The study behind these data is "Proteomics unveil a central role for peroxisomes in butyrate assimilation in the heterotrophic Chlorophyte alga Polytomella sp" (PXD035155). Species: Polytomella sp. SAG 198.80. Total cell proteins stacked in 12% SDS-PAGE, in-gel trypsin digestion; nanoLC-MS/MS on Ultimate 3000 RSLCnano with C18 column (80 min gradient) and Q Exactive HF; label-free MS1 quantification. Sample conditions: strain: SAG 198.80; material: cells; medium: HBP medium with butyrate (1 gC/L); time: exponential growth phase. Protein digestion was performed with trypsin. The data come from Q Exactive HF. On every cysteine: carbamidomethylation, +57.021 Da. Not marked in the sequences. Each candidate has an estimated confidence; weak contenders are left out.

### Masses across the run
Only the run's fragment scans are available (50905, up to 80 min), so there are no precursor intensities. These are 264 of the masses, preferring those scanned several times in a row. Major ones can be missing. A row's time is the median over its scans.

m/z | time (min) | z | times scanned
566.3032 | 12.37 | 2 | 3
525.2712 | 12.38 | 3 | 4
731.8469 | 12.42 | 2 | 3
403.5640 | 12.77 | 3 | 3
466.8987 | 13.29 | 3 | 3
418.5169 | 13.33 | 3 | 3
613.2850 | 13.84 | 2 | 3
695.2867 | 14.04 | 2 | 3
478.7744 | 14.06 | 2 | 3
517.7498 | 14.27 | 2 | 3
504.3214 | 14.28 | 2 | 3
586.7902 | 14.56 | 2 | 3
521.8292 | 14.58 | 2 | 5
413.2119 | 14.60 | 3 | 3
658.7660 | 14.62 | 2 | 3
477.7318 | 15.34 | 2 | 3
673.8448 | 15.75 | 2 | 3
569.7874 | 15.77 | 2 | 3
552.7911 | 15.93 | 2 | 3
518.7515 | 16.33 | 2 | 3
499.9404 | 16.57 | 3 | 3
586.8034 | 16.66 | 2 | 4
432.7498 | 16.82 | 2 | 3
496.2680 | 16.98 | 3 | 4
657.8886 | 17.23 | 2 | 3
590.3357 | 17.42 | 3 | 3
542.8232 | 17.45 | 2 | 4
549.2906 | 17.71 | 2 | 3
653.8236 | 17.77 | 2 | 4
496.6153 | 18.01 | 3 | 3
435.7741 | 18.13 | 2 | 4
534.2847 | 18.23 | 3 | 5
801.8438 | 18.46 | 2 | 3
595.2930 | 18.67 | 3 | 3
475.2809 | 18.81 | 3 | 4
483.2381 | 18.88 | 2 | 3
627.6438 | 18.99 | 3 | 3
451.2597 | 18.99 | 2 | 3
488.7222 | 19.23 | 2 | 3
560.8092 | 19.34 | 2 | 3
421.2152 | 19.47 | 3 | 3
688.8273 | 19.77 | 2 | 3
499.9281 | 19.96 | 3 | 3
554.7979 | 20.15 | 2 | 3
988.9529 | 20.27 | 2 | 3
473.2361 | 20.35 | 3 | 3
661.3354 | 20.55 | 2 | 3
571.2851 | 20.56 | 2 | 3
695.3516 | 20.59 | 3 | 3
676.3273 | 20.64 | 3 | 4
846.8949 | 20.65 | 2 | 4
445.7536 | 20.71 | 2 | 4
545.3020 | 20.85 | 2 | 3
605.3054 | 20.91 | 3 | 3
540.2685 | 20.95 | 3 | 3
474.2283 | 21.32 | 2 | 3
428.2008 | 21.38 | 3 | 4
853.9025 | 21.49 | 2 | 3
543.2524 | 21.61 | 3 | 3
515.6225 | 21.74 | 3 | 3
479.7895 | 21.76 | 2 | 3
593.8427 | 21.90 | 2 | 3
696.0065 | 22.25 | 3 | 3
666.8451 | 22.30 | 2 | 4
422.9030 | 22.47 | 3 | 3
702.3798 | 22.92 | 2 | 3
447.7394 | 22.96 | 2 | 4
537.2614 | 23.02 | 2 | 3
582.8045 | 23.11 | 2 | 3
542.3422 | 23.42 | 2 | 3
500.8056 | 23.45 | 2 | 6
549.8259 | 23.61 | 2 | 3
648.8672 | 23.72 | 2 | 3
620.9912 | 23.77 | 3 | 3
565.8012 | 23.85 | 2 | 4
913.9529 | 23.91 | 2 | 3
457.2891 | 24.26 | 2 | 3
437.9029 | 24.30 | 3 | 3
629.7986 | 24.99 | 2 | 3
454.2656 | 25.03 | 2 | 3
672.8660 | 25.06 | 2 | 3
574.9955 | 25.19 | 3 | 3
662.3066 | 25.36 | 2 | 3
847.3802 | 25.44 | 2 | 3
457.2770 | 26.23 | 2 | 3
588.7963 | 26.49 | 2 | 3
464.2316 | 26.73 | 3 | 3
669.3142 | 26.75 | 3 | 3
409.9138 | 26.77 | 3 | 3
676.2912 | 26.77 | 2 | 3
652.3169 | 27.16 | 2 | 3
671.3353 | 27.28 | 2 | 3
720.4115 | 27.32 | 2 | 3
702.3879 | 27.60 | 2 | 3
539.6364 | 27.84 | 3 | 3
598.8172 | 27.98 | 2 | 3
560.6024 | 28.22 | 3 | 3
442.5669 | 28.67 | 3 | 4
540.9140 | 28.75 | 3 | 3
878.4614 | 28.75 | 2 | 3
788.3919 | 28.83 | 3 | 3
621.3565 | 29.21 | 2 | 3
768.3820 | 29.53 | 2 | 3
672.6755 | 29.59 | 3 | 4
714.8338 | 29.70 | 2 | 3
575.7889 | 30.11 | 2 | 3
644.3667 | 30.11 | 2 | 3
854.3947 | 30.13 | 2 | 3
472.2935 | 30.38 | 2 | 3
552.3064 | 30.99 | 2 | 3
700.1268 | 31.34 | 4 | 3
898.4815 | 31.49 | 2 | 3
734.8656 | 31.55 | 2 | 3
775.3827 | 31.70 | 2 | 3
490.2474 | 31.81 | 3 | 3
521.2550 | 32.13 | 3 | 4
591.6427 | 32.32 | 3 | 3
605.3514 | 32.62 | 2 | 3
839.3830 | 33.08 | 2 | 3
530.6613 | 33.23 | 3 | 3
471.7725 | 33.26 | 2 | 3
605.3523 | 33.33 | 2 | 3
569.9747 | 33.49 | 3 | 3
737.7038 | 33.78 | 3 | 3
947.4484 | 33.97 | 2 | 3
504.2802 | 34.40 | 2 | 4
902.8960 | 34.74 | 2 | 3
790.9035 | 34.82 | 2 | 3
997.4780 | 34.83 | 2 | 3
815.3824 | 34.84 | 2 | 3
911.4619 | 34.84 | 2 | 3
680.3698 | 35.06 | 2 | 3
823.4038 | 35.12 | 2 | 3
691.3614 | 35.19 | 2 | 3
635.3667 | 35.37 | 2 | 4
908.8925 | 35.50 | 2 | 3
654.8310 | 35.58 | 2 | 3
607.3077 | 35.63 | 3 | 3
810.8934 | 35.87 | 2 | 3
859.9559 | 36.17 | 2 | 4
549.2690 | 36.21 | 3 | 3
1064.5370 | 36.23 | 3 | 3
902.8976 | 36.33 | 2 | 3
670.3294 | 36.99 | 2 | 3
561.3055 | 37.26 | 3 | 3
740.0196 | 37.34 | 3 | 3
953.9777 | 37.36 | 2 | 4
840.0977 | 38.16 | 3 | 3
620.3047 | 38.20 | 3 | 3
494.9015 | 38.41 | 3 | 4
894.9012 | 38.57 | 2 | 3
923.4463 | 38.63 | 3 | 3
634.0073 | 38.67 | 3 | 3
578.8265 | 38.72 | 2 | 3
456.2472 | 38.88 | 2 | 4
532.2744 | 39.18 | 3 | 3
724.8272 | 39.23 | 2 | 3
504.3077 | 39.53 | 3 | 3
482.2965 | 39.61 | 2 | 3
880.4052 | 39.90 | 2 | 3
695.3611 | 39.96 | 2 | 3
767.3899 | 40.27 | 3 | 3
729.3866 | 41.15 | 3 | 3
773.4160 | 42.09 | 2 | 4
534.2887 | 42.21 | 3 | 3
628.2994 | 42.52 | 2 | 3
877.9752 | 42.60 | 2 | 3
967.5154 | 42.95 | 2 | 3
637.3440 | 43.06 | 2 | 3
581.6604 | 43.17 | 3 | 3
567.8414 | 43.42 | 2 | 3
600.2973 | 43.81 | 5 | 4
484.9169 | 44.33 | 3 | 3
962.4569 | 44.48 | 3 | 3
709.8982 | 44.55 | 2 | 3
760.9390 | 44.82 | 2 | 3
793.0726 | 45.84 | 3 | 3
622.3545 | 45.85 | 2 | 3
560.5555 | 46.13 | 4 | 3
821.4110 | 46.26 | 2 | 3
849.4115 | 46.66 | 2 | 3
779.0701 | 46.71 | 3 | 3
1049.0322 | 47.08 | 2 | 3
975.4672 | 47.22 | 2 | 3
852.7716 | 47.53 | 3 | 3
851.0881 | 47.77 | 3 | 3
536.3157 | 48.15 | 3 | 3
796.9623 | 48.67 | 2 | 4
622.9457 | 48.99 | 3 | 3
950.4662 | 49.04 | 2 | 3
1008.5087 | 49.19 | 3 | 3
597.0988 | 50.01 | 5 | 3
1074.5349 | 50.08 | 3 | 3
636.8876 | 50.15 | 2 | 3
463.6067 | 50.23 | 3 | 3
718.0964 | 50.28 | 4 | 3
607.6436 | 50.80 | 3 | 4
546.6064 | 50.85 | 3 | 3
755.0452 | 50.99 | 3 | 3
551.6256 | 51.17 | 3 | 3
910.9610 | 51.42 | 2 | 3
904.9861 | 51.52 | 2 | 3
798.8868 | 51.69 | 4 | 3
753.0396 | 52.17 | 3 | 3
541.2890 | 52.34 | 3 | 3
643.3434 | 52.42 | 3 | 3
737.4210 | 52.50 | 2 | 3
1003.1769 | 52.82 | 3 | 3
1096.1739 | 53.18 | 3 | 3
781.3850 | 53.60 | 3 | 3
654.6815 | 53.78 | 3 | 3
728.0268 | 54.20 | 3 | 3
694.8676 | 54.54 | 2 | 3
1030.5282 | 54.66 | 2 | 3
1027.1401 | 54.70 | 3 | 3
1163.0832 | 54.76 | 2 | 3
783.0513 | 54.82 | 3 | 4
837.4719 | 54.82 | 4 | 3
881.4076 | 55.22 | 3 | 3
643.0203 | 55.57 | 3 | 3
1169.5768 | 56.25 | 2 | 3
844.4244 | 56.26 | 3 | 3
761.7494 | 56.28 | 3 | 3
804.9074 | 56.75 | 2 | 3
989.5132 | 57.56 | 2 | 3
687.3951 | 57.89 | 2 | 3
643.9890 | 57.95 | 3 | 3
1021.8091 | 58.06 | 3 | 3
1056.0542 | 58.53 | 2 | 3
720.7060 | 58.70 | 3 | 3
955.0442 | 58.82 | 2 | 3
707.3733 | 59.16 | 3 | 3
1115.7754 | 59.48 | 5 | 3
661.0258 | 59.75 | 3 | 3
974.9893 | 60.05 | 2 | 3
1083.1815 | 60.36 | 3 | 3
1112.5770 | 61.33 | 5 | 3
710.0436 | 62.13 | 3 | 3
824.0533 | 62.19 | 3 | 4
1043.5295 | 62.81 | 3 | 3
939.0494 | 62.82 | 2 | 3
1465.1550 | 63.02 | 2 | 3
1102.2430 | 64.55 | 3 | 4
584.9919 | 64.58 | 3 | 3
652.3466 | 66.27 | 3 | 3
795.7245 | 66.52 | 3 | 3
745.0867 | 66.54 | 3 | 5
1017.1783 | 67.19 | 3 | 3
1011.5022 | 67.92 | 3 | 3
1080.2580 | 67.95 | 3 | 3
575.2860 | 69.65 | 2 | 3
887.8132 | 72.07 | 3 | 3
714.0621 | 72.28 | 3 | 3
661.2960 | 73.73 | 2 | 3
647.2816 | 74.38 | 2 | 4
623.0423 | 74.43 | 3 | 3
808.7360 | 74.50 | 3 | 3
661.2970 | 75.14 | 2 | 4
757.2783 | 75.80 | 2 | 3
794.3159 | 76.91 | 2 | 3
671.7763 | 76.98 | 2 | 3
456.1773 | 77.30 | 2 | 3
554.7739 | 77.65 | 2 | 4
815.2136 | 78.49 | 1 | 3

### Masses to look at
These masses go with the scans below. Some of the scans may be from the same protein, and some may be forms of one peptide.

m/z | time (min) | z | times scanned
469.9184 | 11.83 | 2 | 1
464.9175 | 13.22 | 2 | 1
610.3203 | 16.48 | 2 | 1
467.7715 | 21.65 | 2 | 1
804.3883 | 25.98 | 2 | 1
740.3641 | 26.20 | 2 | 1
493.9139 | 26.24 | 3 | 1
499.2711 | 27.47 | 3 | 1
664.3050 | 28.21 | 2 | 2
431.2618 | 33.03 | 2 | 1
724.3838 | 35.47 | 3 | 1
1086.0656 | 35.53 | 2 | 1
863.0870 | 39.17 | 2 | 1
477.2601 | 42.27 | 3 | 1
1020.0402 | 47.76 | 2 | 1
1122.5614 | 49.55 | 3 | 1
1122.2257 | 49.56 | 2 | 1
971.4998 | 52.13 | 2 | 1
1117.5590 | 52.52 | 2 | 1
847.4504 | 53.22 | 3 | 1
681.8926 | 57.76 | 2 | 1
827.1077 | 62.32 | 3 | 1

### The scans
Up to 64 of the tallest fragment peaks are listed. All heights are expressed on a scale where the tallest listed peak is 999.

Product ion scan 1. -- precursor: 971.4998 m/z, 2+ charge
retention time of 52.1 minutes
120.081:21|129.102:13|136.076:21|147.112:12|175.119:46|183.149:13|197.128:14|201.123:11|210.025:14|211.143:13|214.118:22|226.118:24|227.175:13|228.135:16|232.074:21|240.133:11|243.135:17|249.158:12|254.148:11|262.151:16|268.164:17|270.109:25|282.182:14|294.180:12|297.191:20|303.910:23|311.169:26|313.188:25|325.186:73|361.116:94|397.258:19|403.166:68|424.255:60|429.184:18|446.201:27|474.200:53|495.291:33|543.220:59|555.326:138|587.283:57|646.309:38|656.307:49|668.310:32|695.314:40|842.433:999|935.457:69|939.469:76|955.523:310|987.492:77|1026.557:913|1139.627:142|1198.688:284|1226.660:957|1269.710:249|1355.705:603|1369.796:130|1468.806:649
Assignments:
* 175.119 = y1
* 646.309 = y5
* 842.433 = y7
* 955.523 = y8
* 1026.557 = y9
* 1139.627 = y10
* 1226.660 = y11
* 1355.705 = y12
* 1468.806 = y13
* 232.074 = b2
* 361.116 = b3
* 474.200 = b4
* 587.283 = b5
* 987.492 = b9
* 183.149 = int IP-CO
* 197.128 = int PV
* 201.123 = int SI
* 211.143 = int IP
* 214.118 = int VN
* 227.175 = int IL
* 228.135 = int NL
* 243.135 = int EI
* 282.182 = int AIP
* 311.169 = int PVN
* 403.166 = int CEI
* 424.255 = int IPVN
Peptide matches:
- ACEILESIAIPVNLEDR (confidence 0.99)

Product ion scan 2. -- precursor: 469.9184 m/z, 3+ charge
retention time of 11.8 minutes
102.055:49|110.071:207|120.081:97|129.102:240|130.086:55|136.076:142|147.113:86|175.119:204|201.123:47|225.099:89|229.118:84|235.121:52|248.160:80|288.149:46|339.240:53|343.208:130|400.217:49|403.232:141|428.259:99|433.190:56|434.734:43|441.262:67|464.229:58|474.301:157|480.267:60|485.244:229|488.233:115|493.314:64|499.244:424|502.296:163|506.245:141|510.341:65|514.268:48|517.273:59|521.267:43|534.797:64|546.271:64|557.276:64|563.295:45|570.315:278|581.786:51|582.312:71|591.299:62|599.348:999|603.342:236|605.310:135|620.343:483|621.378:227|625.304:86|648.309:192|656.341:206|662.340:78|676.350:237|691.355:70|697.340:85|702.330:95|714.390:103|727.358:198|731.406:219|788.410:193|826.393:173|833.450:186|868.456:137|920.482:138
Assignments:
* 175.119 = y1
* 403.232 = y3
* 502.296 = y4
* 599.348 = y5
* 833.450 = y7
* 920.482 = y8
* 288.149 = b5++
* 517.273 = y9-H2O++
* 581.786 = y10-H2O++
* 557.276 = b5-H2O
* 102.055 = Imm-E
* 110.071 = Imm-H
Peptide matches:
- KVEMSPHPVLDR (confidence 0.99)

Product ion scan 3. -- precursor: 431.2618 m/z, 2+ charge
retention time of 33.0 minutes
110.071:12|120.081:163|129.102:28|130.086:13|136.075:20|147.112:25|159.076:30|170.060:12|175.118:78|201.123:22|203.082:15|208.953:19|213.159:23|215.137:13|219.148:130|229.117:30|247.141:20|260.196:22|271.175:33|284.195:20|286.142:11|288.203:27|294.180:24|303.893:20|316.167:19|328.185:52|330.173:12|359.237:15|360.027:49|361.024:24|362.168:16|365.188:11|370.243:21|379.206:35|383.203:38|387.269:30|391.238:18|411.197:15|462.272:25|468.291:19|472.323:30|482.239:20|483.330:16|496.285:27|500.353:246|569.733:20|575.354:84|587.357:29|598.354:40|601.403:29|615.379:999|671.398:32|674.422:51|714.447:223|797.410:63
Assignments:
* 175.118 = y1
* 288.203 = y2
* 387.269 = y3
* 500.353 = y4
* 615.379 = y5
* 714.447 = y6
* 247.141 = b2
* 362.168 = b3
* 271.175 = y2-NH3
* 370.243 = y3-NH3
* 483.330 = y4-NH3
* 598.354 = y5-NH3
* 219.148 = a2
* 201.123 = int DL-CO
* 213.159 = int LV
* 229.117 = int DL
* 328.185 = int VDL
* 120.081 = Imm-F
Peptide matches:
- FVDLVLR (confidence 0.99)

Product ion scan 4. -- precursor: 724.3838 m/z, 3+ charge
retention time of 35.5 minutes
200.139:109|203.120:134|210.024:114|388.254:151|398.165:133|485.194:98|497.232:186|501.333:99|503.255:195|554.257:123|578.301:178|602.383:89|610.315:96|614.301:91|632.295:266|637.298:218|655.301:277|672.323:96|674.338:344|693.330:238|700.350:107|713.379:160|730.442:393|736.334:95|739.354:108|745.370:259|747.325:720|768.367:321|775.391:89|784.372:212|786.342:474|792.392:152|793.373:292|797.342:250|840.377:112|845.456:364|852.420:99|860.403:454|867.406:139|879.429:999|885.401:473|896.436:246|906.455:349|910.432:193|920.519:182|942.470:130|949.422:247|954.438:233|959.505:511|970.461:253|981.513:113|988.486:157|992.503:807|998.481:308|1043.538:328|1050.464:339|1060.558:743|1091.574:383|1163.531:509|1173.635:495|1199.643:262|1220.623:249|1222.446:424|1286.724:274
Assignments:
* 388.254 = y3
* 501.333 = y4
* 602.383 = y5
* 730.442 = y7
* 845.456 = y8
* 959.505 = y9
* 1060.558 = y10
* 1173.635 = y11
* 1286.724 = y12
* 786.342 = b8
* 885.401 = b9
* 998.481 = b10
* 942.470 = y9-NH3
* 1043.538 = y10-NH3
* 867.406 = b9-H2O
* 203.120 = a2
* 398.165 = int PDGQ
* 497.232 = int PDGQV
* 610.315 = int PDGQVI
Peptide matches:
- MVASPDGQVIITNDGATILQK (confidence 0.99)

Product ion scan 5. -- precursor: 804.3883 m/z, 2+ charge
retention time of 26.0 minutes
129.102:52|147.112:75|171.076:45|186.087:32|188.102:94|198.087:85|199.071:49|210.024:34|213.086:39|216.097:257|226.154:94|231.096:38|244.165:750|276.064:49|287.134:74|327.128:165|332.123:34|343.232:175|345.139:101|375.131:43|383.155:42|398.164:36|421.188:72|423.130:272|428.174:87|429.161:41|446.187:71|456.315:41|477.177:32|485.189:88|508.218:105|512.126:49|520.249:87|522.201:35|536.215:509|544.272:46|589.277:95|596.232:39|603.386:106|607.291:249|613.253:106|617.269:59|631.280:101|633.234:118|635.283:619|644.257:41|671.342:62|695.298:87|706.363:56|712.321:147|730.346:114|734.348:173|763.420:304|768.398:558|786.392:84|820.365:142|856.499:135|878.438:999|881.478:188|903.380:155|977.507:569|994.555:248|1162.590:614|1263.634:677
Assignments: -
Peptide matches: no confident match

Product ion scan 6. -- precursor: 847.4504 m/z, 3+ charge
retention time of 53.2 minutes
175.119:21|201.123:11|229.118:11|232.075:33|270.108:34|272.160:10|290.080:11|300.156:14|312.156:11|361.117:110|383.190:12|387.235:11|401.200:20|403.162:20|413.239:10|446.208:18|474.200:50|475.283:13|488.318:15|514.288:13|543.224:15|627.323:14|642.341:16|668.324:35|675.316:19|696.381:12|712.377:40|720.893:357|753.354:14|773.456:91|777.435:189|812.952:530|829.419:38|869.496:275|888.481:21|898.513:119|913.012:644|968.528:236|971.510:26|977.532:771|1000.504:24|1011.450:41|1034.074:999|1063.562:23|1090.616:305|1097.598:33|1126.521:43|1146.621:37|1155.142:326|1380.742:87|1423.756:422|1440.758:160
Relative to scan 1, the neutral mass is about 598.34 Da heavier. Recurring here: that scan's b2, b3, b4 and y1.
Assignments:
* 175.119 = y1
* 488.318 = y4
* 773.456 = y6
* 387.235 = y6++
* 888.481 = y7
* 720.893 = y12++
* 777.435 = y13++
* 812.952 = y14++
* 869.496 = y15++
* 913.012 = y16++
* 977.532 = y17++
* 1034.074 = y18++
* 1090.616 = y19++
* 1155.142 = y20++
* 232.075 = b2
* 361.117 = b3
* 474.200 = b4
* 1000.504 = y8-NH3
* 1423.756 = y12-NH3
* 712.377 = y12-NH3++
* 968.528 = y17-H2O++
* 1146.621 = y20-NH3++
* 446.208 = a4
* 201.123 = int SI
* 272.160 = int SIA
* 290.080 = int CE
* 401.200 = int ESIA
* 403.162 = int CEI
* 668.324 = int PVNLED
Peptide matches:
- ACEILESIAIPVNLEDRESLLR (confidence 0.99)

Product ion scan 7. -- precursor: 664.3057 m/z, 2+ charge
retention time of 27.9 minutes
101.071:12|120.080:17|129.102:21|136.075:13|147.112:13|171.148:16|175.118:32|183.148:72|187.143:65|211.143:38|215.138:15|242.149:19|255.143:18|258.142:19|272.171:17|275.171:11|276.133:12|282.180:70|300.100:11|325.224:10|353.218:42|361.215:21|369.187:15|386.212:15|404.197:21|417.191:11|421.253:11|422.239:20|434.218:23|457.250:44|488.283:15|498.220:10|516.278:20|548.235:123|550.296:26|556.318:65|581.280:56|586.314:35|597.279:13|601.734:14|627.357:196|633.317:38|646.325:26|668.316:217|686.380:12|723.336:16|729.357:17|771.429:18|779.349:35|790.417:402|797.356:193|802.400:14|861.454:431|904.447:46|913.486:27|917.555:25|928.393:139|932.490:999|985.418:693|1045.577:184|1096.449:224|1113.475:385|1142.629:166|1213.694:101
Assignments:
* 175.118 = y1
* 434.218 = y3
* 581.280 = y4
* 668.316 = y5
* 797.356 = y6
* 928.393 = y7
* 985.418 = y8
* 1113.475 = y9
* 215.138 = b2
* 417.191 = y3-NH3
* 779.349 = y6-H2O
* 1096.449 = y9-NH3
* 548.235 = y9-H2O++
* 187.143 = a2
* 101.071 = Imm-Q
* 120.080 = Imm-F
Peptide matches:
- TLQGMESFCVR (confidence 0.90)

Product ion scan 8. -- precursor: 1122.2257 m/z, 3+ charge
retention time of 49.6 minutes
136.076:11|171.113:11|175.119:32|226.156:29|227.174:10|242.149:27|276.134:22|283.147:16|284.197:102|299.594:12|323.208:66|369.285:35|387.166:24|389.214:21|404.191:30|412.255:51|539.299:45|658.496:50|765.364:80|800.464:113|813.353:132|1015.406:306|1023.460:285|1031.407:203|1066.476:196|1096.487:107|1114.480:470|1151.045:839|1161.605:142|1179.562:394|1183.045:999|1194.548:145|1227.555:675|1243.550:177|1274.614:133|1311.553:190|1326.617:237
Assignments:
* 175.119 = y1
* 813.353 = y6
* 1015.406 = y8
* 1114.480 = y9
* 1227.555 = y10
* 1326.617 = y11
* 1183.045 = y20++
* 171.113 = b2
* 284.197 = b3
* 800.464 = b7
* 1096.487 = y9-H2O
* 1151.045 = y20-CH4SO++
* 1274.614 = y22-NH3++
* 226.156 = int PK
* 227.174 = int LI
* 242.149 = int IQ
* 276.134 = int QF
* 323.208 = int PPK
* 404.191 = int QFQ
* 412.255 = int GLIQ
* 136.076 = Imm-Y
Peptide matches:
- IGLIQFQISPPKPDM(ox)ENNVIVSDYTQMDR (confidence 0.90)

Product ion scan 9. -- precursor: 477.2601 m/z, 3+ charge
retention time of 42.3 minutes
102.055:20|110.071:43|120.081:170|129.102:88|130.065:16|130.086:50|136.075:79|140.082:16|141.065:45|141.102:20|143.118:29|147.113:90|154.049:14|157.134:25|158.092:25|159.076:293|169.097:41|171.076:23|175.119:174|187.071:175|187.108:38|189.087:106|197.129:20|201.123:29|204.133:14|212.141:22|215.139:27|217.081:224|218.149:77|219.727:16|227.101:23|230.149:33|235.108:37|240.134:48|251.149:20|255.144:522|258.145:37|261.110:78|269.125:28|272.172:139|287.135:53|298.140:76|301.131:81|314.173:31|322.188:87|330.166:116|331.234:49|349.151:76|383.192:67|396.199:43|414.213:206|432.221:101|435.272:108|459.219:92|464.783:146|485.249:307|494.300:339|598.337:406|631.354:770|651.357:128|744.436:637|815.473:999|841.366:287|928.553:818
Assignments:
* 147.113 = y1
* 218.149 = y2
* 331.234 = y3
* 494.300 = y4
* 631.354 = y5
* 744.436 = y6
* 815.473 = y7
* 928.553 = y8
* 464.783 = y8++
* 187.071 = b2
* 129.102 = y1-H2O
* 130.086 = y1-NH3
* 201.123 = y2-NH3
* 159.076 = a2
* 258.145 = a3
* 169.097 = int VS-H2O
* 187.108 = int VS
* 189.087 = int SE-CO
* 217.081 = int SE
* 251.149 = int LH
* 301.131 = int HY
* 322.188 = int ALH
* 330.166 = int SEL
* 414.213 = int LHY
* 435.272 = int LALH
* 485.249 = int ALHY
* 102.055 = Imm-E
* 110.071 = Imm-H
* 136.075 = Imm-Y
Peptide matches:
- DAVSELALHYLAK (confidence 0.99)

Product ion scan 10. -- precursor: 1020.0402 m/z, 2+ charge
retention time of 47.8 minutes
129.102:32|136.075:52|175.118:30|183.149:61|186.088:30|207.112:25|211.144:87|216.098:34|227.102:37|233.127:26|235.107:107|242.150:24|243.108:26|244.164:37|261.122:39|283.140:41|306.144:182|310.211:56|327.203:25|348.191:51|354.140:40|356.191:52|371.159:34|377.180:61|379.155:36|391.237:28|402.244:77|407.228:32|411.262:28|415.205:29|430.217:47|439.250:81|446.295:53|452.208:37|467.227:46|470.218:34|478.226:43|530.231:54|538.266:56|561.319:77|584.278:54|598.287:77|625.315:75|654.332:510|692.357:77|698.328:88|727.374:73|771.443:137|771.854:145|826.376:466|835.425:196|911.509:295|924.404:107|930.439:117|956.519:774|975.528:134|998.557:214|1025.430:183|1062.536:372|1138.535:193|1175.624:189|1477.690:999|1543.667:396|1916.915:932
Assignments:
* 446.295 = y4
* 561.319 = y5
* 1062.536 = y10
* 1175.624 = y11
* 129.102 = y1-H2O
* 911.509 = y9-CH4SO
* 136.075 = Imm-Y
Peptide matches:
- VVSQYSSLLSPM(ox)AVDSVLK (confidence 0.90)

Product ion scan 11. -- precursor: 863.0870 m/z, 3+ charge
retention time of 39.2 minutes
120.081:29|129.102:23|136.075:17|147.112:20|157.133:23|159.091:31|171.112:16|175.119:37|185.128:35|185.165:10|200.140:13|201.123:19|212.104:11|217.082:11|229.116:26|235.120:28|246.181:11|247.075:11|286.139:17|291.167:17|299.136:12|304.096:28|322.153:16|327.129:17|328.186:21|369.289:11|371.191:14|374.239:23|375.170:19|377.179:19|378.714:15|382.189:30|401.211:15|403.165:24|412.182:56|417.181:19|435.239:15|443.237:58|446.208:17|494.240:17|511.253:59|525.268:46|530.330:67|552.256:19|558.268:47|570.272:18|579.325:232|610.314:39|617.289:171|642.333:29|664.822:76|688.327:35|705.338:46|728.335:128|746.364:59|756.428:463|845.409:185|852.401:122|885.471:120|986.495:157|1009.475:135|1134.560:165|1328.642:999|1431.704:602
Assignments:
* 147.112 = y1
* 246.181 = y2
* 374.239 = y3
* 530.330 = y5
* 756.428 = y7
* 378.714 = y7++
* 885.471 = y8
* 443.237 = y8++
* 1431.704 = y13
* 185.128 = b2
* 688.327 = b6
* 1009.475 = b9
* 129.102 = y1-H2O
* 642.333 = y6-NH3
* 157.133 = a2
* 286.139 = int TSP
* 299.136 = int PNS
* 322.153 = int SPH
* 382.189 = int PHF
* 511.253 = int PEGVQ
* 120.081 = Imm-F
* 159.091 = Imm-W
Peptide matches:
- IATDWTSPHFPNSFTEPEGVQVK (confidence 0.99)

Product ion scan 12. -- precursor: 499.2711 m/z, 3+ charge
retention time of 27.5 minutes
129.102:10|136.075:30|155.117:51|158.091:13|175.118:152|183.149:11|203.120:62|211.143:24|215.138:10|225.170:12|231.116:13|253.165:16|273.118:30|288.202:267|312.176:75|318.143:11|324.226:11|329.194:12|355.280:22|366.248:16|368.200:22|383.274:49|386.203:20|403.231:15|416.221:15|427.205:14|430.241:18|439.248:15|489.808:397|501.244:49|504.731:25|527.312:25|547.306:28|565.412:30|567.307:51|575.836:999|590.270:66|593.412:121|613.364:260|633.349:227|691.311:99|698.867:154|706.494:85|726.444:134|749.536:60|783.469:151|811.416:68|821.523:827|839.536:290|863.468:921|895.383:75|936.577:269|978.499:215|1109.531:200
Assignments:
* 175.118 = y1
* 288.202 = y2
* 403.231 = y3
* 783.469 = y7
* 527.312 = y9++
* 575.836 = y10++
* 633.349 = y11++
* 698.867 = y12++
* 231.116 = b2
* 158.091 = y1-NH3
* 386.203 = y3-NH3
* 203.120 = a2
* 368.200 = int PNR
Peptide matches:
- VMDPNRPGLLDLR (confidence 0.99)
Probably co-isolated: RLIPLLDR, charge 2, m/z 498.32; its peaks: b3 383.274, b5 593.412, y5 613.364, b6 706.494, y6 726.444, b7 821.523, y7 839.536

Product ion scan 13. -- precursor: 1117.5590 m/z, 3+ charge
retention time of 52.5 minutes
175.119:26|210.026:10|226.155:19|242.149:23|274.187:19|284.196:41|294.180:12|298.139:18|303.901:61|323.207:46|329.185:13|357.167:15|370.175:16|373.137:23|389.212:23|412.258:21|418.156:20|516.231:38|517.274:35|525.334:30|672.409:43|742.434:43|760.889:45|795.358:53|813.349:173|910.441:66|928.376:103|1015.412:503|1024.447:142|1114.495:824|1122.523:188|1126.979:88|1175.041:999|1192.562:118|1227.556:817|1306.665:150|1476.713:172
Assignments:
* 175.119 = y1
* 813.349 = y6
* 928.376 = y7
* 1015.412 = y8
* 1114.495 = y9
* 1227.556 = y10
* 1175.041 = y20++
* 1476.713 = y25++
* 284.196 = b3
* 525.334 = b5
* 672.409 = b6
* 795.358 = y6-H2O
* 226.155 = int PK
* 242.149 = int IQ
* 323.207 = int PPK
* 412.258 = int GLIQ
* 517.274 = int IQFQ
Peptide matches:
- IGLIQFQISPPKPDMENNVIVSDYTQMDR selected as M+2 (confidence 0.90)

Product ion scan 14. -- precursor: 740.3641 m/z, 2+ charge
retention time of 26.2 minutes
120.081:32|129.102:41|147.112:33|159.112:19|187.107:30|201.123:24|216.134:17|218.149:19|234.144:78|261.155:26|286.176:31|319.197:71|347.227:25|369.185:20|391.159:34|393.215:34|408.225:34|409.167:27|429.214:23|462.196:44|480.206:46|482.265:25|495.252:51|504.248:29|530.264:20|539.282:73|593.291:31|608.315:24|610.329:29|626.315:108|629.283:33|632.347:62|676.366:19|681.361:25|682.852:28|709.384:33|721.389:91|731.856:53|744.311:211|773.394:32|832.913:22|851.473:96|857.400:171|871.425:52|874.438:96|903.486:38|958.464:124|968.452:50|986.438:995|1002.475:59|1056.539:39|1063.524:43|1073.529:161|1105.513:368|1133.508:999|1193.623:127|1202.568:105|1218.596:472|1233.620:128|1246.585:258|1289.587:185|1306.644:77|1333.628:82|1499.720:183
Assignments:
* 147.112 = y1
* 234.144 = y2
* 347.227 = y3
* 626.315 = y10++
* 682.852 = y11++
* 629.283 = b5
* 744.311 = b6
* 857.400 = b7
* 986.438 = b8
* 1133.508 = b9
* 1246.585 = b10
* 1333.628 = b11
* 129.102 = y1-H2O
* 216.134 = y2-H2O
* 1233.620 = y10-H2O
* 201.123 = a2
* 1105.513 = a9
* 1218.596 = a10
* 731.856 = p-NH3++
* 120.081 = Imm-F
Peptide matches:
- DIERDDIEFISK (confidence 0.90)

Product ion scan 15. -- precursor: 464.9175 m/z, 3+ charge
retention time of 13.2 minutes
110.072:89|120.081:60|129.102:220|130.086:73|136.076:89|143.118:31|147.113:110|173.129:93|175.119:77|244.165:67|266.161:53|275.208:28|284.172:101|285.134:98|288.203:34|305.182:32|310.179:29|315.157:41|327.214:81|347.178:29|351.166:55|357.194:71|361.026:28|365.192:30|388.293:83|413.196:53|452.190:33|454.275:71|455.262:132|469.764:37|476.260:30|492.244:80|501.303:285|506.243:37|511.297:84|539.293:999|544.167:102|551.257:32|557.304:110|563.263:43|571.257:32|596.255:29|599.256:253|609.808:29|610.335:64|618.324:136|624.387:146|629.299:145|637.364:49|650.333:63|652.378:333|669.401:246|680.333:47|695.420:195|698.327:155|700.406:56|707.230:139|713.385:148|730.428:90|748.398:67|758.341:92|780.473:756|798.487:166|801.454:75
Assignments:
* 147.113 = y1
* 284.172 = y2
* 511.297 = y4
* 624.387 = y5
* 695.420 = y6
* 285.134 = b2
* 413.196 = b3
* 599.256 = b5
* 698.327 = b6
* 129.102 = y1-H2O
* 130.086 = y1-NH3
* 266.161 = y2-H2O
* 110.072 = Imm-H
* 120.081 = Imm-F
Peptide matches:
- FHQGEVALNLHK (confidence 0.99)

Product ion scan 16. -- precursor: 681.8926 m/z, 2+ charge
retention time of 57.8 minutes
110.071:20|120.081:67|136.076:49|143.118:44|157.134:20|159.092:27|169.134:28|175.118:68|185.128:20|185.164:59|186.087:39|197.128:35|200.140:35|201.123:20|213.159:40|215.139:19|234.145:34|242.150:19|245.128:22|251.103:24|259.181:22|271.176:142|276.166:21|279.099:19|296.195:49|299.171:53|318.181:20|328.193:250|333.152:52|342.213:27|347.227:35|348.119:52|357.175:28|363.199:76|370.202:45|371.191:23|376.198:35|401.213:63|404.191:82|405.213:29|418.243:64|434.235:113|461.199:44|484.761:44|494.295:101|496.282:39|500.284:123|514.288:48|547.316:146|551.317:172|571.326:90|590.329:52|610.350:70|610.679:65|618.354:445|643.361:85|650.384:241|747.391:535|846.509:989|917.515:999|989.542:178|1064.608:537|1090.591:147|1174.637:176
Assignments:
* 234.145 = y2
* 347.227 = y3
* 494.295 = y4
* 551.317 = y5
* 650.384 = y6
* 846.509 = y8
* 1064.608 = y10
* 186.087 = b3
* 299.171 = b4
* 271.176 = a4
* 296.195 = int PVV
* 318.181 = int GIF
* 405.213 = int GFLS
* 500.284 = int PVVGF
* 120.081 = Imm-F
Peptide matches:
- AGGIFAPVVGFLSK (confidence 0.99)
Probably co-isolated: LVDYSVSSVTAGIEALASTR, charge 3, m/z 680.36; its peaks: y1 175.118, b2 213.159, y2 276.166, y3 363.199, y4 434.235, y5 547.316, y6 618.354

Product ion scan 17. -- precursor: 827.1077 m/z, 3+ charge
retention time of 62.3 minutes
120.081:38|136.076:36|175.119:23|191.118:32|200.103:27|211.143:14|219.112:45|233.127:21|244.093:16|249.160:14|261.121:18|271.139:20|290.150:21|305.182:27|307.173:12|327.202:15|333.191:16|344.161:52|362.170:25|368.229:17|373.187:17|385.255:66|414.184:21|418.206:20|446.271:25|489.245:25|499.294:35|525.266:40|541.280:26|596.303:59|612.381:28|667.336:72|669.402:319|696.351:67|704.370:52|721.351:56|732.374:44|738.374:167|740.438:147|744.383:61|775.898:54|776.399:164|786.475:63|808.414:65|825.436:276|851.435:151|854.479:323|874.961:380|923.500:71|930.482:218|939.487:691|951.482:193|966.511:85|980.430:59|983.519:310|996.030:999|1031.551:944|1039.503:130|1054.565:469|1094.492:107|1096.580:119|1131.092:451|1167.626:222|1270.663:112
Assignments: -
Peptide matches: unknown

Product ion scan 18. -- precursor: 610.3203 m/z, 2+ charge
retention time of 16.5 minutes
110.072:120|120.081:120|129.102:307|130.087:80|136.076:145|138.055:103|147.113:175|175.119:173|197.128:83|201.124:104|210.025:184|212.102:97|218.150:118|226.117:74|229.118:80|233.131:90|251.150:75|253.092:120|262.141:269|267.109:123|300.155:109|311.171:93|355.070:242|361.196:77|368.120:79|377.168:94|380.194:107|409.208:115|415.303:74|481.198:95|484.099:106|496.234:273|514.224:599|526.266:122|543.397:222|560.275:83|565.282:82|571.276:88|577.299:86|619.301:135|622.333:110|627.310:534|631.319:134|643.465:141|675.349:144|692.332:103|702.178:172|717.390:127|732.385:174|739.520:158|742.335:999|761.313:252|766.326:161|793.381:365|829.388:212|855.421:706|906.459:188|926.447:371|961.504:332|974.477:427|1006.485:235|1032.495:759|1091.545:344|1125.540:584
Assignments:
* 147.113 = y1
* 218.150 = y2
* 577.299 = y5
* 692.332 = y6
* 793.381 = y7
* 906.459 = y8
* 1091.545 = y10
* 129.102 = y1-H2O
* 130.087 = y1-NH3
* 201.124 = y2-NH3
* 560.275 = y5-NH3
* 226.117 = b2-NH3
Peptide matches:
- KNAITDMVEAK (confidence 0.90)

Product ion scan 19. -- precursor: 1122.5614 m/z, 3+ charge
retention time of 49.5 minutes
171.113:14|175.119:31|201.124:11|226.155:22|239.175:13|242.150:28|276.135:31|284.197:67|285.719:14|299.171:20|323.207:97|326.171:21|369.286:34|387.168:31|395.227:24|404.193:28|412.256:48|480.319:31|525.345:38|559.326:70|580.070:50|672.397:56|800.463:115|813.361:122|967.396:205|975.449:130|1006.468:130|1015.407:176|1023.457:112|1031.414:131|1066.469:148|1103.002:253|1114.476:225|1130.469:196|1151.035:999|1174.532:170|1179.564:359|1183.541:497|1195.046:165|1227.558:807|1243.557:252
Assignments:
* 175.119 = y1
* 813.361 = y6
* 1015.407 = y8
* 1114.476 = y9
* 1227.558 = y10
* 1183.541 = y20++
* 171.113 = b2
* 284.197 = b3
* 525.345 = b5
* 672.397 = b6
* 800.463 = b7
* 1174.532 = y20-H2O++
* 323.207 = int PPK
* 395.227 = int ISPP
* 404.193 = int QFQ
* 412.256 = int GLIQ
Peptide matches:
- IGLIQFQISPPKPDM(ox)EN(deam)NVIVSDYTQMDR (confidence 0.45)
- IGLIQFQISPPKPDM(ox)ENN(deam)VIVSDYTQMDR (confidence 0.25)
- IGLIQFQISPPKPDM(ox)ENNVIVSDYTQMDR selected as M+1 (confidence 0.15)

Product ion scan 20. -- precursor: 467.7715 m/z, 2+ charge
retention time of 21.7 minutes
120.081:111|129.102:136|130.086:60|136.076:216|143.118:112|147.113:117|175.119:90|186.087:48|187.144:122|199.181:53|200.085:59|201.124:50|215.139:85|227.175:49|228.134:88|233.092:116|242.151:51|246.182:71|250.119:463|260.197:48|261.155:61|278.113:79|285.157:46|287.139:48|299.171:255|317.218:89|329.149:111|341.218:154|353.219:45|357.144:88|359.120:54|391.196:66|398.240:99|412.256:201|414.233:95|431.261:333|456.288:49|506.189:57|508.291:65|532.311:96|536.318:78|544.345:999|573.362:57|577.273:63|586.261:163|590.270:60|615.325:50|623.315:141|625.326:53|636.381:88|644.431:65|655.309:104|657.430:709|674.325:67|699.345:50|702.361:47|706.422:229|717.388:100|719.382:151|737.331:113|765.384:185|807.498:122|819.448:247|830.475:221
Assignments:
* 147.113 = y1
* 246.182 = y2
* 317.218 = y3
* 431.261 = y4
* 544.345 = y5
* 657.430 = y6
* 278.113 = b2
* 391.196 = b3
* 129.102 = y1-H2O
* 130.086 = y1-NH3
* 414.233 = y4-NH3
* 250.119 = a2
* 285.157 = int NAV
* 299.171 = int LNA
* 341.218 = int ILN
* 398.240 = int LNAV
* 412.256 = int ILNA
* 136.076 = Imm-Y
Peptide matches:
- NYILNAVK (confidence 0.99)

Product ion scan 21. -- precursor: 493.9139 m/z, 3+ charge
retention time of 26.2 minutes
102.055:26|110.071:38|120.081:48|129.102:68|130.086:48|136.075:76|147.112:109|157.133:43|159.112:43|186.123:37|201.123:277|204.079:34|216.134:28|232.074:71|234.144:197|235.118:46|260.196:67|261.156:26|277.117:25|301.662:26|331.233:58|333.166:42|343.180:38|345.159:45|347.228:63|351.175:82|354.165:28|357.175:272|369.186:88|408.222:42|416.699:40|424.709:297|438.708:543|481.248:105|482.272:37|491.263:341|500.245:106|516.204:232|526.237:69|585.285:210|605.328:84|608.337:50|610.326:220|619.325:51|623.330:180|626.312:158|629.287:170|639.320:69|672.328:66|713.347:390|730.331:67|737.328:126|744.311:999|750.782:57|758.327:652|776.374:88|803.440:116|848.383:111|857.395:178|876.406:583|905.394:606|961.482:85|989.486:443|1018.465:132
Same neutral mass as scan 14, in a different charge state and at about the same time. Shared peaks include that scan's b5, b6, b7, y1, y2, y3 and y10++.
Assignments:
* 147.112 = y1
* 234.144 = y2
* 347.228 = y3
* 626.312 = y10++
* 629.287 = b5
* 744.311 = b6
* 857.395 = b7
* 129.102 = y1-H2O
* 130.086 = y1-NH3
* 216.134 = y2-H2O
* 605.328 = y5-H2O
* 201.123 = a2
* 500.245 = int RDDI
* 516.204 = int ERDD
* 102.055 = Imm-E
* 120.081 = Imm-F
Peptide matches:
- DIERDDIEFISK (confidence 0.99)
Probably co-isolated: RPDIQYTISFGGK, charge 3, m/z 494.59; its peaks: y3 261.156, b3 369.186, y4 408.222, b4 482.272, y6 608.337, b5 610.326

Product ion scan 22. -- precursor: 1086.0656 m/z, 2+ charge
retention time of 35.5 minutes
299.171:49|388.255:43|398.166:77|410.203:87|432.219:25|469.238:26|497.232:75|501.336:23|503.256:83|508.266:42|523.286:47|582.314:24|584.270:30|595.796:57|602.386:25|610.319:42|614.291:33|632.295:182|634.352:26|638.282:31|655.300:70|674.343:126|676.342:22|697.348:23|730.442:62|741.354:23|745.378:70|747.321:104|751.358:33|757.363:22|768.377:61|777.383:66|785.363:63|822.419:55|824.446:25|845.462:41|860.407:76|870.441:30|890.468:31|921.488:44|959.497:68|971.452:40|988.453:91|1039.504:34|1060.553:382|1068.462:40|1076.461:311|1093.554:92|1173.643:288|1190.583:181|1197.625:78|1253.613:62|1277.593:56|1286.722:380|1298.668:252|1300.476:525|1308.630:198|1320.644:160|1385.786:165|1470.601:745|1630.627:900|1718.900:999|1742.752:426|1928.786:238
The same neutral mass as scan 4, at another charge and at about the same time. Recurring here: that scan's y4, y5, y7, y8, y9, y10, y11 and y12.
Assignments:
* 388.255 = y3
* 501.336 = y4
* 602.386 = y5
* 730.442 = y7
* 845.462 = y8
* 959.497 = y9
* 1060.553 = y10
* 1173.643 = y11
* 1286.722 = y12
* 1385.786 = y13
* 1093.554 = b11-H2O
* 1308.630 = b13-H2O
Peptide matches:
- MVASPDGQVIITNDGATILQK (confidence 0.99)

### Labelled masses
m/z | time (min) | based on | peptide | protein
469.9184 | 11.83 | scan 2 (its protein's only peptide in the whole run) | KVEMSPHPVLDR | SERRATE/Ars2 N-terminal domain-containing protein (A0A7S0VEU5) (rests on one peptide)
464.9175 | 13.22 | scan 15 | FHQGEVALNLHK | Glycosyltransferase family 92 protein (A0A7S0YDD0)
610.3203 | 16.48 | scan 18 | KNAITDMVEAK | T-complex protein 1 subunit delta (A0A7S0VJK2)
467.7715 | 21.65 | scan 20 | NYILNAVK | T-complex protein 1 subunit delta (A0A7S0VJK2)
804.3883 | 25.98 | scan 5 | unknown | -
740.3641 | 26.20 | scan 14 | DIERDDIEFISK | T-complex protein 1 subunit delta (A0A7S0VJK2)
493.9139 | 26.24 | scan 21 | DIERDDIEFISK | T-complex protein 1 subunit delta (A0A7S0VJK2)
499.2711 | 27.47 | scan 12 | VMDPNRPGLLDLR | T-complex protein 1 subunit delta (A0A7S0VJK2)
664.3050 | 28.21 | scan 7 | TLQGMESFCVR | T-complex protein 1 subunit delta (A0A7S0VJK2)
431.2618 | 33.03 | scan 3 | FVDLVLR | Uncharacterized protein (A0A7S0YA51)
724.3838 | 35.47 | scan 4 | MVASPDGQVIITNDGATILQK | T-complex protein 1 subunit delta (A0A7S0VJK2)
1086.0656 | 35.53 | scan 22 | MVASPDGQVIITNDGATILQK | T-complex protein 1 subunit delta (A0A7S0VJK2)
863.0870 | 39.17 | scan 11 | IATDWTSPHFPNSFTEPEGVQVK | Glycosyltransferase family 92 protein (A0A7S0YDD0)
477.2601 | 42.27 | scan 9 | DAVSELALHYLAK | T-complex protein 1 subunit delta (A0A7S0VJK2)
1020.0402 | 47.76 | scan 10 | VVSQYSSLLSPM(ox)AVDSVLK | T-complex protein 1 subunit delta (A0A7S0VJK2)
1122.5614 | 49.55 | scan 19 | IGLIQFQISPPKPDM(ox)EN(deam)NVIVSDYTQMDR (uncertain) | T-complex protein 1 subunit delta (A0A7S0VJK2)
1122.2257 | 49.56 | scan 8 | IGLIQFQISPPKPDM(ox)ENNVIVSDYTQMDR | T-complex protein 1 subunit delta (A0A7S0VJK2)
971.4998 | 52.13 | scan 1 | ACEILESIAIPVNLEDR | T-complex protein 1 subunit delta (A0A7S0VJK2)
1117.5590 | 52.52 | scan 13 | IGLIQFQISPPKPDMENNVIVSDYTQMDR selected as M+2 | T-complex protein 1 subunit delta (A0A7S0VJK2)
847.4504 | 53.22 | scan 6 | ACEILESIAIPVNLEDRESLLR | T-complex protein 1 subunit delta (A0A7S0VJK2)
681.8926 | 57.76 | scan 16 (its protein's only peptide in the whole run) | AGGIFAPVVGFLSK | Uncharacterized protein (A0A7S0YIH5) (rests on one peptide)
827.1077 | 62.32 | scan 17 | unknown | -

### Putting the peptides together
- Scans 1, 4, 6, 7, 8, 9, 10, 12, 13, 14, 18, 19, 20, 21 and 22: 11 peptides of T-complex protein 1 subunit delta (PPAR00522_LOCUS16894, A0A7S0VJK2, Polytomella parva). These scans cover residues 47-67, 131-152, 162-193, 235-263, 270-277, 296-308, 316-327, 430-440 and 485-495 of its 527 residues.
- Scans 11 and 15: 2 peptides of Glycosyltransferase family 92 protein (PPAR00522_LOCUS6594, A0A7S0YDD0, Polytomella parva). These scans cover residues 222-233 and 240-262 of its 376 residues.